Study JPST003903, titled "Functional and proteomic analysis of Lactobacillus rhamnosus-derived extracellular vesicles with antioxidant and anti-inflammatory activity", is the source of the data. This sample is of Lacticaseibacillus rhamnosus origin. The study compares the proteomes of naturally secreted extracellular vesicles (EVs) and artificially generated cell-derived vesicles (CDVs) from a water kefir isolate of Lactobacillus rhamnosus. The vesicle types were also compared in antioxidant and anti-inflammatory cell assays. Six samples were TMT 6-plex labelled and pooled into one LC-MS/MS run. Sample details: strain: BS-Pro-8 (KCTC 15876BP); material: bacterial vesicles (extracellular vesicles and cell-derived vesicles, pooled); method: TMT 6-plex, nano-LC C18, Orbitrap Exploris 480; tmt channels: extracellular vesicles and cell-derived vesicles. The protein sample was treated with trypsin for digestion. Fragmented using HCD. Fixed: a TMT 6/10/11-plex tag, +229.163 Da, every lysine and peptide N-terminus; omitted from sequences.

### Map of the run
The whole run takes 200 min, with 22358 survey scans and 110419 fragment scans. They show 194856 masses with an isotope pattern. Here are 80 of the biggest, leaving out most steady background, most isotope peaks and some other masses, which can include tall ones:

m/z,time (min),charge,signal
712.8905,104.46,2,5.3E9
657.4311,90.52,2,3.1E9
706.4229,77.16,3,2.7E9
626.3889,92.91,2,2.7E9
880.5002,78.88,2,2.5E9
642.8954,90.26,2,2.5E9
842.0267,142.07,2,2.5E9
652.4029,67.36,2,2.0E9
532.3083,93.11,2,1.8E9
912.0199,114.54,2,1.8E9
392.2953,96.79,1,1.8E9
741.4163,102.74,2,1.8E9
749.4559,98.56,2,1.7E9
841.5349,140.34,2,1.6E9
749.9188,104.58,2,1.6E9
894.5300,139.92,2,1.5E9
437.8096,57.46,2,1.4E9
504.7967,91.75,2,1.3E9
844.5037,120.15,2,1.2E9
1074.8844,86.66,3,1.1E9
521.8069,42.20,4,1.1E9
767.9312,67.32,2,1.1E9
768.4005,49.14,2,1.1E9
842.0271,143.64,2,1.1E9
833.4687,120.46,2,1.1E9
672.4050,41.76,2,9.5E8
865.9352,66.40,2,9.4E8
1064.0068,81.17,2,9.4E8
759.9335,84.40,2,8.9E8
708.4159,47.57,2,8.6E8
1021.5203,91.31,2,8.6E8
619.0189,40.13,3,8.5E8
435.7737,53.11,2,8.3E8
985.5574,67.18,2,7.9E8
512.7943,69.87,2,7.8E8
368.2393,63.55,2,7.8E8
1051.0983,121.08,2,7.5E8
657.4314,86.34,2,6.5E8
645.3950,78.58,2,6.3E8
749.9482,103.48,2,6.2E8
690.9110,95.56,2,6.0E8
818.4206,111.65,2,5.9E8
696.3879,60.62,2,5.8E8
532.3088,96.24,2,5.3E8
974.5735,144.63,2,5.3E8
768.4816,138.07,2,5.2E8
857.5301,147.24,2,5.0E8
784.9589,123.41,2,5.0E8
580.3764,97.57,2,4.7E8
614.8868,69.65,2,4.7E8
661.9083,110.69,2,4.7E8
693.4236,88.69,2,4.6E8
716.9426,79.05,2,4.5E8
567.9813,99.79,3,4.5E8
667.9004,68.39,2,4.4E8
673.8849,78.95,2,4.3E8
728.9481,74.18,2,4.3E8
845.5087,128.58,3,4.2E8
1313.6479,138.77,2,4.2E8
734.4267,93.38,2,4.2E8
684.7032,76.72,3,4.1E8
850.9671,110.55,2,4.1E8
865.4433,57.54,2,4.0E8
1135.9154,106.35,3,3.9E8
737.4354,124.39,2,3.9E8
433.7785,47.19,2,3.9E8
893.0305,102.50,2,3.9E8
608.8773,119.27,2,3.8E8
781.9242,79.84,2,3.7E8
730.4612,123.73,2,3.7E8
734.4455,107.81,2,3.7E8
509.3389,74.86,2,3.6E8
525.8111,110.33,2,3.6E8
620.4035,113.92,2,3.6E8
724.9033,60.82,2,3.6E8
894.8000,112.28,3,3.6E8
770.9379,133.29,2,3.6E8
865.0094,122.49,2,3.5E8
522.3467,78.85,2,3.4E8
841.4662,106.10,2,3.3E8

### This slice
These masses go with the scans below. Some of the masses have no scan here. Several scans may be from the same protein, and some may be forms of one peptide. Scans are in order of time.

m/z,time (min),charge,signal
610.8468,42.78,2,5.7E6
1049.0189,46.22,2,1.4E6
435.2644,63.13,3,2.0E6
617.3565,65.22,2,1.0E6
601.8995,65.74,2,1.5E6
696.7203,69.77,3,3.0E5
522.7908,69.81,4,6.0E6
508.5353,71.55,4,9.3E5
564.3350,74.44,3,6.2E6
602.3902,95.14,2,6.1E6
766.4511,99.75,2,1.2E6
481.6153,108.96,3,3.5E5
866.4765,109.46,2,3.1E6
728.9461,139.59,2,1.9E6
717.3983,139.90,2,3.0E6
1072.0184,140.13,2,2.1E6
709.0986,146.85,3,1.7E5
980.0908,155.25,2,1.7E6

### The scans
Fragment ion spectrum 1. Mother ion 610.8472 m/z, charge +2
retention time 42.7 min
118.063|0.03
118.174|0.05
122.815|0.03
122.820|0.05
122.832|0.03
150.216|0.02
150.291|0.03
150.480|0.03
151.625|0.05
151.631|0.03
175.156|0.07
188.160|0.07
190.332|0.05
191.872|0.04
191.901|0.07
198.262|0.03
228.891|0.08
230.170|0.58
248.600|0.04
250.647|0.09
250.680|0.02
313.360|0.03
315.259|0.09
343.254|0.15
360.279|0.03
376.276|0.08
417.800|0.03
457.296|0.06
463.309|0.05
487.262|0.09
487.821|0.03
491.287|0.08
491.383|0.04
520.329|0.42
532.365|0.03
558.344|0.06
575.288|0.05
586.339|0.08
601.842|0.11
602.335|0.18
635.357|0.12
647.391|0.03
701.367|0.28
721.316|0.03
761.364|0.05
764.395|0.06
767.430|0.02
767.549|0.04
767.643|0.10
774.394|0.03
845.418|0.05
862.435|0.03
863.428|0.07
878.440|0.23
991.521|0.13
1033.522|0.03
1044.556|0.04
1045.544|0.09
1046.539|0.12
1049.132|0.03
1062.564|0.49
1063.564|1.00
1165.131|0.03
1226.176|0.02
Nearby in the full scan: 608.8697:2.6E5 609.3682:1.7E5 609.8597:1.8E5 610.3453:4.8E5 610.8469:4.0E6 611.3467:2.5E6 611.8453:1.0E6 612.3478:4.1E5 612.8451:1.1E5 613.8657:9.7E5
Top candidate: LNEDGSK (prob. 99%)
Annotation: 376.276 [y1], 463.309 [y2], 520.329 [y3], 635.357 [y4], 764.395 [y5], 878.440 [y6], 343.254 [b1], 457.296 [b2], 586.339 [b3], 701.367 [b4], 845.418 [b6], 315.259 [a1], 558.344 [a3], 601.842 [p-H2O++], 602.335 [p-NH3++], 230.170 [whole tag]

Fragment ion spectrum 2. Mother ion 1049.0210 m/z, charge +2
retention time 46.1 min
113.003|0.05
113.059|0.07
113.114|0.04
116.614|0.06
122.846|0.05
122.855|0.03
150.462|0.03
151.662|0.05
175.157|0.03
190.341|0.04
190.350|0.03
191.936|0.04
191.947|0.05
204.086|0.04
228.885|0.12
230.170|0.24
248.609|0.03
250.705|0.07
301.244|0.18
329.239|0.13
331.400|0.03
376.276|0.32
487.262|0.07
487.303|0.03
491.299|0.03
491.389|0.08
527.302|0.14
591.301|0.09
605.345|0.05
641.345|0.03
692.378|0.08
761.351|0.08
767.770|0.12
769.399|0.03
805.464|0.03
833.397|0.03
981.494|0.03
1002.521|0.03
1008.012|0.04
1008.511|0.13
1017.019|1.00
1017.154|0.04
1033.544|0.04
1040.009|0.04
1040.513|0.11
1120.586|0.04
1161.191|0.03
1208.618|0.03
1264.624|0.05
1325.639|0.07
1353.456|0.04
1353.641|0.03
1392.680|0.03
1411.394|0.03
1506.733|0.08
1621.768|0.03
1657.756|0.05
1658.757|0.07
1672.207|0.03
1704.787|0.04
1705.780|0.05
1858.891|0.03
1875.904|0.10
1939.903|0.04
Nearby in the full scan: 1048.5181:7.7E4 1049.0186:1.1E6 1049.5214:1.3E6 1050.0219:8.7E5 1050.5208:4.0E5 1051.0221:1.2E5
Top candidate: VM[+15.9949]DNQGSSGGNLSNDK (prob. 99%)
Annotation: 376.276 [y1], 491.299 [y2], 605.345 [y3], 692.378 [y4], 805.464 [y5], 1033.544 [y8], 1120.586 [y9], 1264.624 [y11], 1392.680 [y12], 1506.733 [y13], 1621.768 [y14], 329.239 [b1], 591.301 [b3], 833.397 [b5], 1704.787 [y15-CH4SO], 527.302 [b3-CH4SO], 641.345 [b4-CH4SO], 769.399 [b5-CH4SO], 1657.756 [b15-CH4SO], 301.244 [a1], 1017.019 [p-CH4SO++], 1040.009 [p-H2O++], 1040.513 [p-NH3++], 230.170 [whole tag], 1658.757 [b15-CH4SO isotope], 1705.780 [y15-CH4SO isotope]

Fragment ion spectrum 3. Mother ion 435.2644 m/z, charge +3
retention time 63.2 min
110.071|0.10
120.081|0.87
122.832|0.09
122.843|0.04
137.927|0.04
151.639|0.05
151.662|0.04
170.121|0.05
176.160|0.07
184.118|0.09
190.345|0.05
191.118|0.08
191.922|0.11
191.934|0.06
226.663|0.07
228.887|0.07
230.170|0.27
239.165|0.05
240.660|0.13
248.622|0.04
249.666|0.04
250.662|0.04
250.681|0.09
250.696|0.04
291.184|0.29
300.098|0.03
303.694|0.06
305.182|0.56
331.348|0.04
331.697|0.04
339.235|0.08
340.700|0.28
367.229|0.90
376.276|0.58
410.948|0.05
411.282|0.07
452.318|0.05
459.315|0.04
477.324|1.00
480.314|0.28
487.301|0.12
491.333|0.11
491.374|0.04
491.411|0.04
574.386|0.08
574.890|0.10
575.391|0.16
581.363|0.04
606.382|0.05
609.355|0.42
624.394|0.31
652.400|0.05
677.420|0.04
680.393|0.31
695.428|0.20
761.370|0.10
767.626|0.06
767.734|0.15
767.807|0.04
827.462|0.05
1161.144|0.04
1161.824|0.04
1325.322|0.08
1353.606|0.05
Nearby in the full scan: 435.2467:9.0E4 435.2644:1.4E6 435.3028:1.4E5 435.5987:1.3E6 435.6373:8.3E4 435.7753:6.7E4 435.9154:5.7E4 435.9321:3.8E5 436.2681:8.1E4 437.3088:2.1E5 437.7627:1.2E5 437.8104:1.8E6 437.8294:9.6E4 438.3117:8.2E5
Top candidate: HLEAFTK (prob. 99%)
Annotation: 376.276 [y1], 477.324 [y2], 239.165 [y2++], 624.394 [y3], 695.428 [y4], 367.229 [b1], 184.118 [b1++], 480.314 [b2], 240.660 [b2++], 609.355 [b3], 305.182 [b3++], 680.393 [b4], 340.700 [b4++], 827.462 [b5], 459.315 [y2-H2O], 606.382 [y3-H2O], 303.694 [y3-H2O++], 677.420 [y4-H2O], 331.697 [b4-H2O++], 339.235 [a1], 452.318 [a2], 581.363 [a3], 652.400 [a4], 110.071 [imm H], 120.081 [imm F], 230.170 [whole tag]

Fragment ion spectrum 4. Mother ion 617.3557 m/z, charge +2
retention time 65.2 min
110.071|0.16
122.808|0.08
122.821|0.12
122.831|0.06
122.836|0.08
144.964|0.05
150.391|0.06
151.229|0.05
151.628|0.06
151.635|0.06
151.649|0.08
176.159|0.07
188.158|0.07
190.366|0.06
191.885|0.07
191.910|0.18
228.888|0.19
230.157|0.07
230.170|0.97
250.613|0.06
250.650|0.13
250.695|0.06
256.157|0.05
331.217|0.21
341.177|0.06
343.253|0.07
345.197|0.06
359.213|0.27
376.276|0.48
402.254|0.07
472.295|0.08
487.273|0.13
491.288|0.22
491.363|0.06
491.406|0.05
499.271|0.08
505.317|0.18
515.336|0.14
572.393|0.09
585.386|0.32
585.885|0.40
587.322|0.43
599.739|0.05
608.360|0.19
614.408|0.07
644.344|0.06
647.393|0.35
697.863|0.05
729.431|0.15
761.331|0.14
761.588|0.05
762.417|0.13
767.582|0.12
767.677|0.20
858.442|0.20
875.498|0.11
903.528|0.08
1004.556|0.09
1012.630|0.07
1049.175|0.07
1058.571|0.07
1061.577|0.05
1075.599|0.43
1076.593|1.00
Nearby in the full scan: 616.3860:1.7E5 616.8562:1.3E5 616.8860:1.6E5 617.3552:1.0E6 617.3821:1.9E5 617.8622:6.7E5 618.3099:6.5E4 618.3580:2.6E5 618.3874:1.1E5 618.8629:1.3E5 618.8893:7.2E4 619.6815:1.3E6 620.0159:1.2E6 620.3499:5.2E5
Top candidate: ELDGVDK (prob. 75%)
Annotation: 376.276 [y1], 647.393 [y4], 762.417 [y5], 875.498 [y6], 359.213 [b1], 472.295 [b2], 587.322 [b3], 644.344 [b4], 858.442 [b6], 331.217 [a1], 230.170 [whole tag]

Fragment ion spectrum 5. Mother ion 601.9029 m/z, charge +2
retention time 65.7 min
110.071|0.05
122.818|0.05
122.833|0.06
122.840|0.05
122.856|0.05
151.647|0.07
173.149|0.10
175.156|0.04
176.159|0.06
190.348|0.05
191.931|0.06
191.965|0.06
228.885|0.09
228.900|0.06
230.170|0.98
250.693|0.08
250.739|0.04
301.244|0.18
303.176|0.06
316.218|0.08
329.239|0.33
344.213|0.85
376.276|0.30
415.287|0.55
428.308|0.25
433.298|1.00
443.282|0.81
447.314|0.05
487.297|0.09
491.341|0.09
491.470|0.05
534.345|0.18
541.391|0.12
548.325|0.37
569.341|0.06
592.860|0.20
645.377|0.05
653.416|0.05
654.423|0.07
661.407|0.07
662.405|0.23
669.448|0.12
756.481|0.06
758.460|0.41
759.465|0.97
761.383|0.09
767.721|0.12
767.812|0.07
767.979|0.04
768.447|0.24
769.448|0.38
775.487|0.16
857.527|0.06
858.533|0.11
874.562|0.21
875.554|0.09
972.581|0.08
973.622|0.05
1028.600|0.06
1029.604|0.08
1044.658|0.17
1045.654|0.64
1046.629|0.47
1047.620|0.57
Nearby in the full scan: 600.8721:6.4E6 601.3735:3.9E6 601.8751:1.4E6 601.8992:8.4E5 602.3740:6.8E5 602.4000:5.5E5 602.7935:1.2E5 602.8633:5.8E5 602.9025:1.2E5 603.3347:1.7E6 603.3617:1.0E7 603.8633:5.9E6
Top candidate: VVIQSAK (prob. 90%)
Annotation: 376.276 [y1], 447.314 [y2], 534.345 [y3], 662.405 [y4], 775.487 [y5], 874.562 [y6], 329.239 [b1], 428.308 [b2], 541.391 [b3], 669.448 [b4], 756.481 [b5], 645.377 [y4-NH3], 758.460 [y5-NH3], 857.527 [y6-NH3], 301.244 [a1], 230.170 [whole tag]

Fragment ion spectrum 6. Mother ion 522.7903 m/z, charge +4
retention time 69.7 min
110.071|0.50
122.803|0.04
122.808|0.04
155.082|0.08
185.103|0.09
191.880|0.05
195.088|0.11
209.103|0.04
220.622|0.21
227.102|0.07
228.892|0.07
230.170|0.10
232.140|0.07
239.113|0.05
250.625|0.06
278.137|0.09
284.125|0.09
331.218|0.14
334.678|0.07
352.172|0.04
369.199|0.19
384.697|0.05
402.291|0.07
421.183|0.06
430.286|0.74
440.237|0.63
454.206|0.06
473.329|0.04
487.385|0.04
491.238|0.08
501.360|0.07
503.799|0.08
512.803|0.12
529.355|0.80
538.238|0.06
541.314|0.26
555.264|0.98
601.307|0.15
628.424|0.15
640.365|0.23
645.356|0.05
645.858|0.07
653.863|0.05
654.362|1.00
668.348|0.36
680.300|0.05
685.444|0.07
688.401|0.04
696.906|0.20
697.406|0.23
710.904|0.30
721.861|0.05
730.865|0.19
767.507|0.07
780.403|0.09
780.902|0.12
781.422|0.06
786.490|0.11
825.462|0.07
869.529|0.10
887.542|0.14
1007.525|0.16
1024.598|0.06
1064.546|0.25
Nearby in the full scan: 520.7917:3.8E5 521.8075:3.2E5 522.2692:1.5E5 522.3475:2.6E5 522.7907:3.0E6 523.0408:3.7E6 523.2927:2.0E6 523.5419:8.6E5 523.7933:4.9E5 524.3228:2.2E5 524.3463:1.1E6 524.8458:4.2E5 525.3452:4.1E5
Top candidate: TVVVGTTHGPEILDAHRG (prob. 99%)
Annotation: 232.140 [y2], 369.199 [y3], 185.103 [y3++], 440.237 [y4], 220.622 [y4++], 555.264 [y5], 278.137 [y5++], 668.348 [y6], 334.678 [y6++], 1007.525 [y9], 1064.546 [y10], 601.307 [y11++], 730.865 [y14++], 780.403 [y15++], 331.218 [b1], 430.286 [b2], 529.355 [b3], 628.424 [b4], 685.444 [b5], 786.490 [b6], 887.542 [b7], 1024.598 [b8], 512.803 [b8++], 541.314 [b9++], 654.362 [b11++], 710.904 [b12++], 352.172 [y3-NH3], 538.238 [y5-NH3], 721.861 [y14-H2O++], 869.529 [b7-H2O], 503.799 [b8-H2O++], 645.356 [b11-H2O++], 402.291 [a2], 501.360 [a3], 155.082 [int GP], 195.088 [int HG], 209.103 [int AH], 227.102 [int PE], 239.113 [int TH], 284.125 [int GPE], 421.183 [int HGPE], 110.071 [imm H], 230.170 [whole tag], 645.858 [b11-H2O++ isotope], 780.902 [y15++ isotope]

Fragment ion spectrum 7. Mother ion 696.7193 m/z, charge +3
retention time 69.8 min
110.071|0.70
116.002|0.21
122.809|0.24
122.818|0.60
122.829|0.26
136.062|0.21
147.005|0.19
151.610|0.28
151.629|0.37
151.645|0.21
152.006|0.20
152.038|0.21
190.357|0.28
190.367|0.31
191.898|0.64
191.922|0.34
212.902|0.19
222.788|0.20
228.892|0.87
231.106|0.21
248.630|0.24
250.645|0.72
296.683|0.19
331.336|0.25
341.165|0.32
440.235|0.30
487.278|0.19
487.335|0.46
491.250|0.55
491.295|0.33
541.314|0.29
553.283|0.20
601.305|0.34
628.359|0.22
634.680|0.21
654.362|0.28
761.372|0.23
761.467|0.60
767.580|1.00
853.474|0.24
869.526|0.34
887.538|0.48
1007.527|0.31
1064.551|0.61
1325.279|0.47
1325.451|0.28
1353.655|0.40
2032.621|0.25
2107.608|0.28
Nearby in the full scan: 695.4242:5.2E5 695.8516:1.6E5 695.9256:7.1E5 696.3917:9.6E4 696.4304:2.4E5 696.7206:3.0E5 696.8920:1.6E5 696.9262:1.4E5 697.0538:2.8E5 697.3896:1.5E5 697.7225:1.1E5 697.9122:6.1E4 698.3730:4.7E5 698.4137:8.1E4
The same neutral mass as scan 6, at another charge and at about the same time. The peaks in common include scan 6's b7, b9++, b11++, y4, y9, y10 and y11++.
Top candidate: TVVVGTTHGPEILDAHRG (prob. 90%)
Annotation: 440.235 [y4], 1007.527 [y9], 1064.551 [y10], 601.305 [y11++], 887.538 [b7], 541.314 [b9++], 654.362 [b11++], 869.526 [b7-H2O], 110.071 [imm H]

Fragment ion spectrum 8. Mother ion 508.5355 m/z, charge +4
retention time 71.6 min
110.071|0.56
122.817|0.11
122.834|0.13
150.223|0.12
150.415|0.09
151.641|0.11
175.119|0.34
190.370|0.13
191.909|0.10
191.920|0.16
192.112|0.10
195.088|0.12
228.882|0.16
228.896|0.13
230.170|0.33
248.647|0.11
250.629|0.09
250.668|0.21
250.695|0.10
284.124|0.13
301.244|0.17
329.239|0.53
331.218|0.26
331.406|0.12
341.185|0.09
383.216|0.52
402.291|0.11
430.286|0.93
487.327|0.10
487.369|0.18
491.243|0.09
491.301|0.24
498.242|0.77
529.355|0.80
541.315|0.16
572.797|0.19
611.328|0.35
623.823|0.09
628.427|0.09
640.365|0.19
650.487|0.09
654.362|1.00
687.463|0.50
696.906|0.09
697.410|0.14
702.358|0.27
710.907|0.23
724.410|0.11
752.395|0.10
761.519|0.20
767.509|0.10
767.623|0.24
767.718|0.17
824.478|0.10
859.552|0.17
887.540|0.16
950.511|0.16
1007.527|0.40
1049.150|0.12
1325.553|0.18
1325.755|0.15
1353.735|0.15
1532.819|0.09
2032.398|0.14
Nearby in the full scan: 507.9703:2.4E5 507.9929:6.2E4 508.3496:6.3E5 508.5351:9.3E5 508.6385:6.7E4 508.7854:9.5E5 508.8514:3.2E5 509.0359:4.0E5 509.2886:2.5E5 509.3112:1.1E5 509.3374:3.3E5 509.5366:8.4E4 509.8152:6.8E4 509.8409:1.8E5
Compared with scan 6, the neutral mass is about 57.02 Da lighter. Shared peaks include that scan's b1, b2, b3, b4, b7, b9++, b11++ and b12++. Moved by the same mass, divided by the ion's charge: scan 6's y2 to 175.119 (y1 here), y4 to 383.216 (y3 here), y4++ to 192.112 (y3++ here), y5 to 498.242 (y4 here), y6 to 611.328 (y5 here).
Top candidate: TVVVGTTHGPEILDAHR (prob. 99%)
Annotation: 175.119 [y1], 383.216 [y3], 192.112 [y3++], 498.242 [y4], 611.328 [y5], 724.410 [y6], 950.511 [y8], 1007.527 [y9], 572.797 [y10++], 702.358 [y13++], 331.218 [b1], 430.286 [b2], 529.355 [b3], 628.427 [b4], 887.540 [b7], 541.315 [b9++], 654.362 [b11++], 710.907 [b12++], 402.291 [a2], 859.552 [a7], 195.088 [int HG], 284.124 [int GPE], 110.071 [imm H], 230.170 [whole tag]

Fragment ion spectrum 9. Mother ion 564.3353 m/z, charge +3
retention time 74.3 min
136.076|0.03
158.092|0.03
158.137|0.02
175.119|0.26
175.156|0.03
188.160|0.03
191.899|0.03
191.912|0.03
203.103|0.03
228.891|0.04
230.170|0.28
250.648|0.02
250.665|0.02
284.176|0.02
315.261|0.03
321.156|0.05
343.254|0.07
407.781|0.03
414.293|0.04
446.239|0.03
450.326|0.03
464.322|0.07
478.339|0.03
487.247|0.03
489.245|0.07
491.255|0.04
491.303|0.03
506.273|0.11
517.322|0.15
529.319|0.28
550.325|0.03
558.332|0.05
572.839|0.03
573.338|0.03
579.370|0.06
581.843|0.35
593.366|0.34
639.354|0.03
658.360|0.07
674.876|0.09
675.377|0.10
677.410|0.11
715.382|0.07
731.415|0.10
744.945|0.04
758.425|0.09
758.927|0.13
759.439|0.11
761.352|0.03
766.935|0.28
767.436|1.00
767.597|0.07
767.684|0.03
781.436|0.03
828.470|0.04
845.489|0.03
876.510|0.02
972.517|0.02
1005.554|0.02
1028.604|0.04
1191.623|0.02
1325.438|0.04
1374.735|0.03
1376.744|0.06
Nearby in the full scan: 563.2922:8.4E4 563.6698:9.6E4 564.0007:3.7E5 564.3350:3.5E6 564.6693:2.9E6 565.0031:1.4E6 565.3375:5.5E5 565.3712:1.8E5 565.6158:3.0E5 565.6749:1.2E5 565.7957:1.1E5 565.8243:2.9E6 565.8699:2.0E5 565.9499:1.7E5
Top candidate: LADEGLKPAYR (prob. 99%)
Annotation: 175.119 [y1], 506.273 [y4], 517.322 [y7++], 581.843 [y8++], 639.354 [y9++], 674.876 [y10++], 343.254 [b1], 414.293 [b2], 529.319 [b3], 658.360 [b4], 715.382 [b5], 828.470 [b6], 593.366 [b7++], 677.410 [b9++], 158.092 [y1-NH3], 321.156 [y2-NH3], 489.245 [y4-NH3], 572.839 [y8-H2O++], 315.261 [a1], 558.332 [p-H2O+++], 136.076 [imm Y], 230.170 [whole tag], 573.338 [y8-H2O++ isotope], 675.377 [y10++ isotope]

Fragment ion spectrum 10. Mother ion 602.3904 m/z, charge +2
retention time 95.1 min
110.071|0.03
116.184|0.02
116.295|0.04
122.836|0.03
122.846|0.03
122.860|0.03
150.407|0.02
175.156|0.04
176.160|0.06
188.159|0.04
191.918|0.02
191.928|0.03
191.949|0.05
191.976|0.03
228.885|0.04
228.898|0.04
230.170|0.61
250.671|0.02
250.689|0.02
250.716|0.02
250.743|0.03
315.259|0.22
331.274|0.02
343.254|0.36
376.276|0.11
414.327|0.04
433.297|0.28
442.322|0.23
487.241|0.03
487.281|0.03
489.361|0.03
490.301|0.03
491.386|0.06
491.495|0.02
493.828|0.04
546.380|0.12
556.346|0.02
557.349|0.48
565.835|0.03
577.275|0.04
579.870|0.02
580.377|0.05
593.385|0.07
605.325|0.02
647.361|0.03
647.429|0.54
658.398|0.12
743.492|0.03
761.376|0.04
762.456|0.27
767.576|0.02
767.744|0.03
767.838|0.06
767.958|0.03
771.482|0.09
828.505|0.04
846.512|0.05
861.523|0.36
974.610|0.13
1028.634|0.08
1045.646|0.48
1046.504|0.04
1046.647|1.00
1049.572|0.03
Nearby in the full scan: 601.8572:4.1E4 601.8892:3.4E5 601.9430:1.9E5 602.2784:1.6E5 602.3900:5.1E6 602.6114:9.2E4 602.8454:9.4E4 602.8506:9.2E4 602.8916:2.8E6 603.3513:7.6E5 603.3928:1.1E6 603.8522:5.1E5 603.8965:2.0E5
Top candidate: LVDTLGK (prob. 99%)
Annotation: 376.276 [y1], 433.297 [y2], 546.380 [y3], 647.429 [y4], 762.456 [y5], 861.523 [y6], 343.254 [b1], 442.322 [b2], 557.349 [b3], 658.398 [b4], 771.482 [b5], 828.505 [b6], 315.259 [a1], 414.327 [a2], 593.385 [p-H2O++], 230.170 [whole tag]

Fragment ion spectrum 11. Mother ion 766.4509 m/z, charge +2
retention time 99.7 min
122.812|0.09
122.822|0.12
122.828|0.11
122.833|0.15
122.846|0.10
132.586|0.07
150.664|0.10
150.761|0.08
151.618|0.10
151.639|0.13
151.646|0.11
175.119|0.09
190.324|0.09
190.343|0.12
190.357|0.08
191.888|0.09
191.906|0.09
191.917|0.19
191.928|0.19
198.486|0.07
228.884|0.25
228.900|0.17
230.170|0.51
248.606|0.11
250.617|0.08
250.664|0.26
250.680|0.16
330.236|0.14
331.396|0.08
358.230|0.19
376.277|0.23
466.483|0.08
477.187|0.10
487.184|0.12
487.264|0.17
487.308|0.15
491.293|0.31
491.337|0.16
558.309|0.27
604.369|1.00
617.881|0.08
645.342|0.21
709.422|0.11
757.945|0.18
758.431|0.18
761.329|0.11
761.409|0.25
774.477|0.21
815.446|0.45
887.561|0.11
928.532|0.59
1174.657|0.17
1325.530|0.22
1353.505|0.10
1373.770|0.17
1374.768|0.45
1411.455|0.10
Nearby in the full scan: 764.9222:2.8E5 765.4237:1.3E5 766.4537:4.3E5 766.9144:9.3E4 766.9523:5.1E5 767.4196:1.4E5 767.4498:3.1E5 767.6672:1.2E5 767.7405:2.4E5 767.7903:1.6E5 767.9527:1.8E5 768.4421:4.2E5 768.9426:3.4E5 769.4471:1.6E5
Top candidate: QAESLGIPMK (prob. 99%)
Annotation: 376.277 [y1], 604.369 [y3], 774.477 [y5], 887.561 [y6], 358.230 [b1], 558.309 [b3], 645.342 [b4], 758.431 [b5], 815.446 [b6], 928.532 [b7], 330.236 [a1], 757.945 [p-NH3++], 230.170 [whole tag]

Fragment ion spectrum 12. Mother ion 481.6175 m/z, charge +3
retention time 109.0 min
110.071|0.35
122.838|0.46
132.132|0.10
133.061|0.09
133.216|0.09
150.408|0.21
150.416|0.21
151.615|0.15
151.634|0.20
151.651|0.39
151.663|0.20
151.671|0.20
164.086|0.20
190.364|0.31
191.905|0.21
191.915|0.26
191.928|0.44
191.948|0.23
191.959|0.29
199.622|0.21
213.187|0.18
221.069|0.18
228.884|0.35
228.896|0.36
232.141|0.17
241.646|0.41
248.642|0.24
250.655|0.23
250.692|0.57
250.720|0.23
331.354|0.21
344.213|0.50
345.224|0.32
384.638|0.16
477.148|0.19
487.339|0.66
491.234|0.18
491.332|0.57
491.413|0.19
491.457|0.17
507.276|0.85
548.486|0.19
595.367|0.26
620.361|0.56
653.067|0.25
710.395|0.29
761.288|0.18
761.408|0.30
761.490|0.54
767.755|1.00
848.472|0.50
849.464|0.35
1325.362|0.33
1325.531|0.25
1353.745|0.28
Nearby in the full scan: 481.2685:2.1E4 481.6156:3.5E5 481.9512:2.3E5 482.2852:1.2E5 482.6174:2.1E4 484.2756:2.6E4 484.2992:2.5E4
Top candidate: NYIIDLHLGR (prob. 99%)
Annotation: 232.141 [y2], 345.224 [y3], 241.646 [y4++], 595.367 [y5], 710.395 [y6], 344.213 [b1], 507.276 [b2], 620.361 [b3], 848.472 [b5], 110.071 [imm H]

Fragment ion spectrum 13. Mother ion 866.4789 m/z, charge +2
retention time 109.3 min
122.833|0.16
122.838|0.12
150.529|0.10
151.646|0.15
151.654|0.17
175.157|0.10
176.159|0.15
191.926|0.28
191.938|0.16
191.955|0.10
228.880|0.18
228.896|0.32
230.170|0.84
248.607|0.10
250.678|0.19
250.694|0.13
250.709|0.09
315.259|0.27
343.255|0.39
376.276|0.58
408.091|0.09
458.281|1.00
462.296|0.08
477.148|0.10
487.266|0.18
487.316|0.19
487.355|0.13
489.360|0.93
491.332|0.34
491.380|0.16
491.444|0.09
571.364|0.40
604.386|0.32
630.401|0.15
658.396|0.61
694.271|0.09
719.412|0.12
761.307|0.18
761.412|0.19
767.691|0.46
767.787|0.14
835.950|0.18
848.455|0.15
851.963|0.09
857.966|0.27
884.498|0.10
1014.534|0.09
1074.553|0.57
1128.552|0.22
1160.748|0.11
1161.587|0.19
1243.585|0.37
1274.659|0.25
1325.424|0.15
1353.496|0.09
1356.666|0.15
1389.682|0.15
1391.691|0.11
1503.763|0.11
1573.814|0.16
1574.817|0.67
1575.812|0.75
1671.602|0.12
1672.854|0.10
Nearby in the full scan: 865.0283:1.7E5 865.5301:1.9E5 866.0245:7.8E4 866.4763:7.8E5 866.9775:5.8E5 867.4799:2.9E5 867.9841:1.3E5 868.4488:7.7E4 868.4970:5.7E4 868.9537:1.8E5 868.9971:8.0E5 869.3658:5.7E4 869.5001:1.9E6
Top candidate: IDLSPEEDDIK (prob. 99%)
Annotation: 376.276 [y1], 489.360 [y2], 604.386 [y3], 719.412 [y4], 848.455 [y5], 1074.553 [y7], 1161.587 [y8], 1274.659 [y9], 1389.682 [y10], 343.255 [b1], 458.281 [b2], 571.364 [b3], 658.396 [b4], 884.498 [b6], 1128.552 [b8], 1243.585 [b9], 1356.666 [b10], 315.259 [a1], 630.401 [a4], 857.966 [p-NH3++], 230.170 [whole tag]

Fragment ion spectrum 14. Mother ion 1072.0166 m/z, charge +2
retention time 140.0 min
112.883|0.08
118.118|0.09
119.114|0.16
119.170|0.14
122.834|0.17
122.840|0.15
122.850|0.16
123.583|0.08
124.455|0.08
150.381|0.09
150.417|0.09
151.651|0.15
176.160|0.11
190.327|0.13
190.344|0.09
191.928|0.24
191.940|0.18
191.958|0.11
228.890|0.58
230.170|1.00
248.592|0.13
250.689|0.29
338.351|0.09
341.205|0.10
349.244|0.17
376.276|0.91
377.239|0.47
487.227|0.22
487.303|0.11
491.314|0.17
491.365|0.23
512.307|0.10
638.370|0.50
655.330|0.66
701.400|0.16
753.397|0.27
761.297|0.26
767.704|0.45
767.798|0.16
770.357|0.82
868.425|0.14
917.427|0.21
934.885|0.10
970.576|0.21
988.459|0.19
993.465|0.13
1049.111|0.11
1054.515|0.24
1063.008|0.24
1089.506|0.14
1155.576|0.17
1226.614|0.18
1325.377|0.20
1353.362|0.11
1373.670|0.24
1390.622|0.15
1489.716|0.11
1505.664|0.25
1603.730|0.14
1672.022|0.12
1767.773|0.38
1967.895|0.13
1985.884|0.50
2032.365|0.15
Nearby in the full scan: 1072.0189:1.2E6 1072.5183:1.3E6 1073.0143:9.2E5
Top candidate: FYDDFATSVDDFDK (prob. 99%)
Annotation: 376.276 [y1], 638.370 [y3], 753.397 [y4], 868.425 [y5], 1054.515 [y7], 1155.576 [y8], 1226.614 [y9], 1373.670 [y10], 1603.730 [y12], 377.239 [b1], 655.330 [b3], 770.357 [b4], 917.427 [b5], 988.459 [b6], 1089.506 [b7], 1390.622 [b10], 1505.664 [b11], 1767.773 [b13], 349.244 [a1], 512.307 [a2], 1063.008 [p-H2O++], 230.170 [whole tag]

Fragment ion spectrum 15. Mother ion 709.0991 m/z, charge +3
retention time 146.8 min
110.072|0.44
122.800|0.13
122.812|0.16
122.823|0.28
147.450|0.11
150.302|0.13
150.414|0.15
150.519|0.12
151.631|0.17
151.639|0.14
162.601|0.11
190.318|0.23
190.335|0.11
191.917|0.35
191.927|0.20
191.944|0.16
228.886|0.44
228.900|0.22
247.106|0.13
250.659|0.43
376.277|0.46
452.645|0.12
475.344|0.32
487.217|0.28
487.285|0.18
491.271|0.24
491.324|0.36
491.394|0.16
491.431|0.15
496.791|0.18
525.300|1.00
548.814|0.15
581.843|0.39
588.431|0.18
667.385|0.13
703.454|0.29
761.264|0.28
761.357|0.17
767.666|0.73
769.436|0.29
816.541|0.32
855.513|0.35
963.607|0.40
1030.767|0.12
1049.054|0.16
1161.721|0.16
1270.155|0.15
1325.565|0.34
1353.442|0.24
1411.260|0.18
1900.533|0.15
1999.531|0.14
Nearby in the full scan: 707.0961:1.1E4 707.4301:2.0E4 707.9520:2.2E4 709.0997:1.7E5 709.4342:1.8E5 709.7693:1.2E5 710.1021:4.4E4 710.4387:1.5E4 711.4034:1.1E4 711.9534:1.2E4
Top candidate: QVGIVEHGLFLDLVK (prob. 99%)
Annotation: 376.277 [y1], 475.344 [y2], 588.431 [y3], 703.454 [y4], 816.541 [y5], 963.607 [y6], 855.513 [b6], 496.791 [b7++], 525.300 [b8++], 581.843 [b9++], 769.436 [b12++], 110.072 [imm H]

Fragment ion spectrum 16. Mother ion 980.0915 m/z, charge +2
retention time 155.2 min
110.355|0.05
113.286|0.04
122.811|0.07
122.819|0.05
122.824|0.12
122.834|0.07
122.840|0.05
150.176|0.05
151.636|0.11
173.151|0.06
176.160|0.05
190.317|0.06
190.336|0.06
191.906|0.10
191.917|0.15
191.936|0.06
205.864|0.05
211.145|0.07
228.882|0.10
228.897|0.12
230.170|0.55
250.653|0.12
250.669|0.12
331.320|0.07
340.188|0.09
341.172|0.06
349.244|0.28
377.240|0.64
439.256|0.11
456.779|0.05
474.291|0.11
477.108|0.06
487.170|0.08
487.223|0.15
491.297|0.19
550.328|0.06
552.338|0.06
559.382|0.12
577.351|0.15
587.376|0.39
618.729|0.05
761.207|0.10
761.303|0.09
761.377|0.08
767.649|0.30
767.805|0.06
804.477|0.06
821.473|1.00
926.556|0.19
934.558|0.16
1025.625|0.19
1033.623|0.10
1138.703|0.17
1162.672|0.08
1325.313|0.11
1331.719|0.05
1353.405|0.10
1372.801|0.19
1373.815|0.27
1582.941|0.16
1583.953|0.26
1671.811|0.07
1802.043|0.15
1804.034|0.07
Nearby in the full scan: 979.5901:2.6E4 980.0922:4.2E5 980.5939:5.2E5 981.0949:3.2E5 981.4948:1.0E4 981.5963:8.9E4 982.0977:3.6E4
Top candidate: FPLPLEVIPFGSGK (prob. 99%)
Annotation: 577.351 [y4], 821.473 [y6], 934.558 [y7], 1033.623 [y8], 1162.672 [y9], 1372.801 [y11], 1582.941 [y13], 377.240 [b1], 474.291 [b2], 587.376 [b3], 926.556 [b6], 1025.625 [b7], 1138.703 [b8], 349.244 [a1], 559.382 [a3], 211.145 [int PL], 340.188 [int PLE], 439.256 [int PLEV], 550.328 [int PLPLE], 552.338 [int PLEVI], 230.170 [whole tag], 1373.815 [y11 isotope], 1583.953 [y13 isotope]

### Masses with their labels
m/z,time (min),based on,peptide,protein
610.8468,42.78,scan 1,LNEDGSK,rpiA
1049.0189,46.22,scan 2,VM[+15.9949]DNQGSSGGNLSNDK,Peptidase M23 (A0AAC9Q294)
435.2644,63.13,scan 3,HLEAFTK,Flavodoxin (A0A0D6U561)
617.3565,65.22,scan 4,ELDGVDK (uncertain),"rpiA, if the peptide is right"
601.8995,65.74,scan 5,VVIQSAK,Peptidase M23 (A0AAC9Q294)
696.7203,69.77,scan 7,TVVVGTTHGPEILDAHRG,rpiA
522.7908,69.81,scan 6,TVVVGTTHGPEILDAHRG,rpiA
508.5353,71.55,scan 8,TVVVGTTHGPEILDAHR,rpiA
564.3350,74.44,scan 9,LADEGLKPAYR,rpiA
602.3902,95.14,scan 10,LVDTLGK,rpiA
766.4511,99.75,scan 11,QAESLGIPMK,rpiA
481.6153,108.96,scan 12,NYIIDLHLGR,rpiA
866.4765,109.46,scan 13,IDLSPEEDDIK,Flavodoxin (A0A0D6U561)
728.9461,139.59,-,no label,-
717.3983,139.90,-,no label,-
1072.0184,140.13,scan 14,FYDDFATSVDDFDK,Flavodoxin (A0A0D6U561)
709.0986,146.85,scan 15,QVGIVEHGLFLDLVK,rpiA
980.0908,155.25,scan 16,FPLPLEVIPFGSGK,rpiA

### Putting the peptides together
- Scans 1, 6, 7, 8, 9, 10, 11, 12, 15 and 16: 9 peptides of Ribose-5-phosphate isomerase A (rpiA, A0A508YIY0). These scans cover residues 62-71, 125-145, 150-167, 174-183 and 197-229 of its 229 residues. Scan 4 may belong here too.
- Scans 2 and 5: 2 peptides of Peptidase M23 (BWR10_06625, A0AAC9Q294). These scans cover residues 76-98 of its 213 residues.
- Scans 3, 13 and 14: 3 peptides of Flavodoxin (CYJ91_03810, A0A0D6U561). These scans cover residues 97-110 and 126-143 of its 153 residues.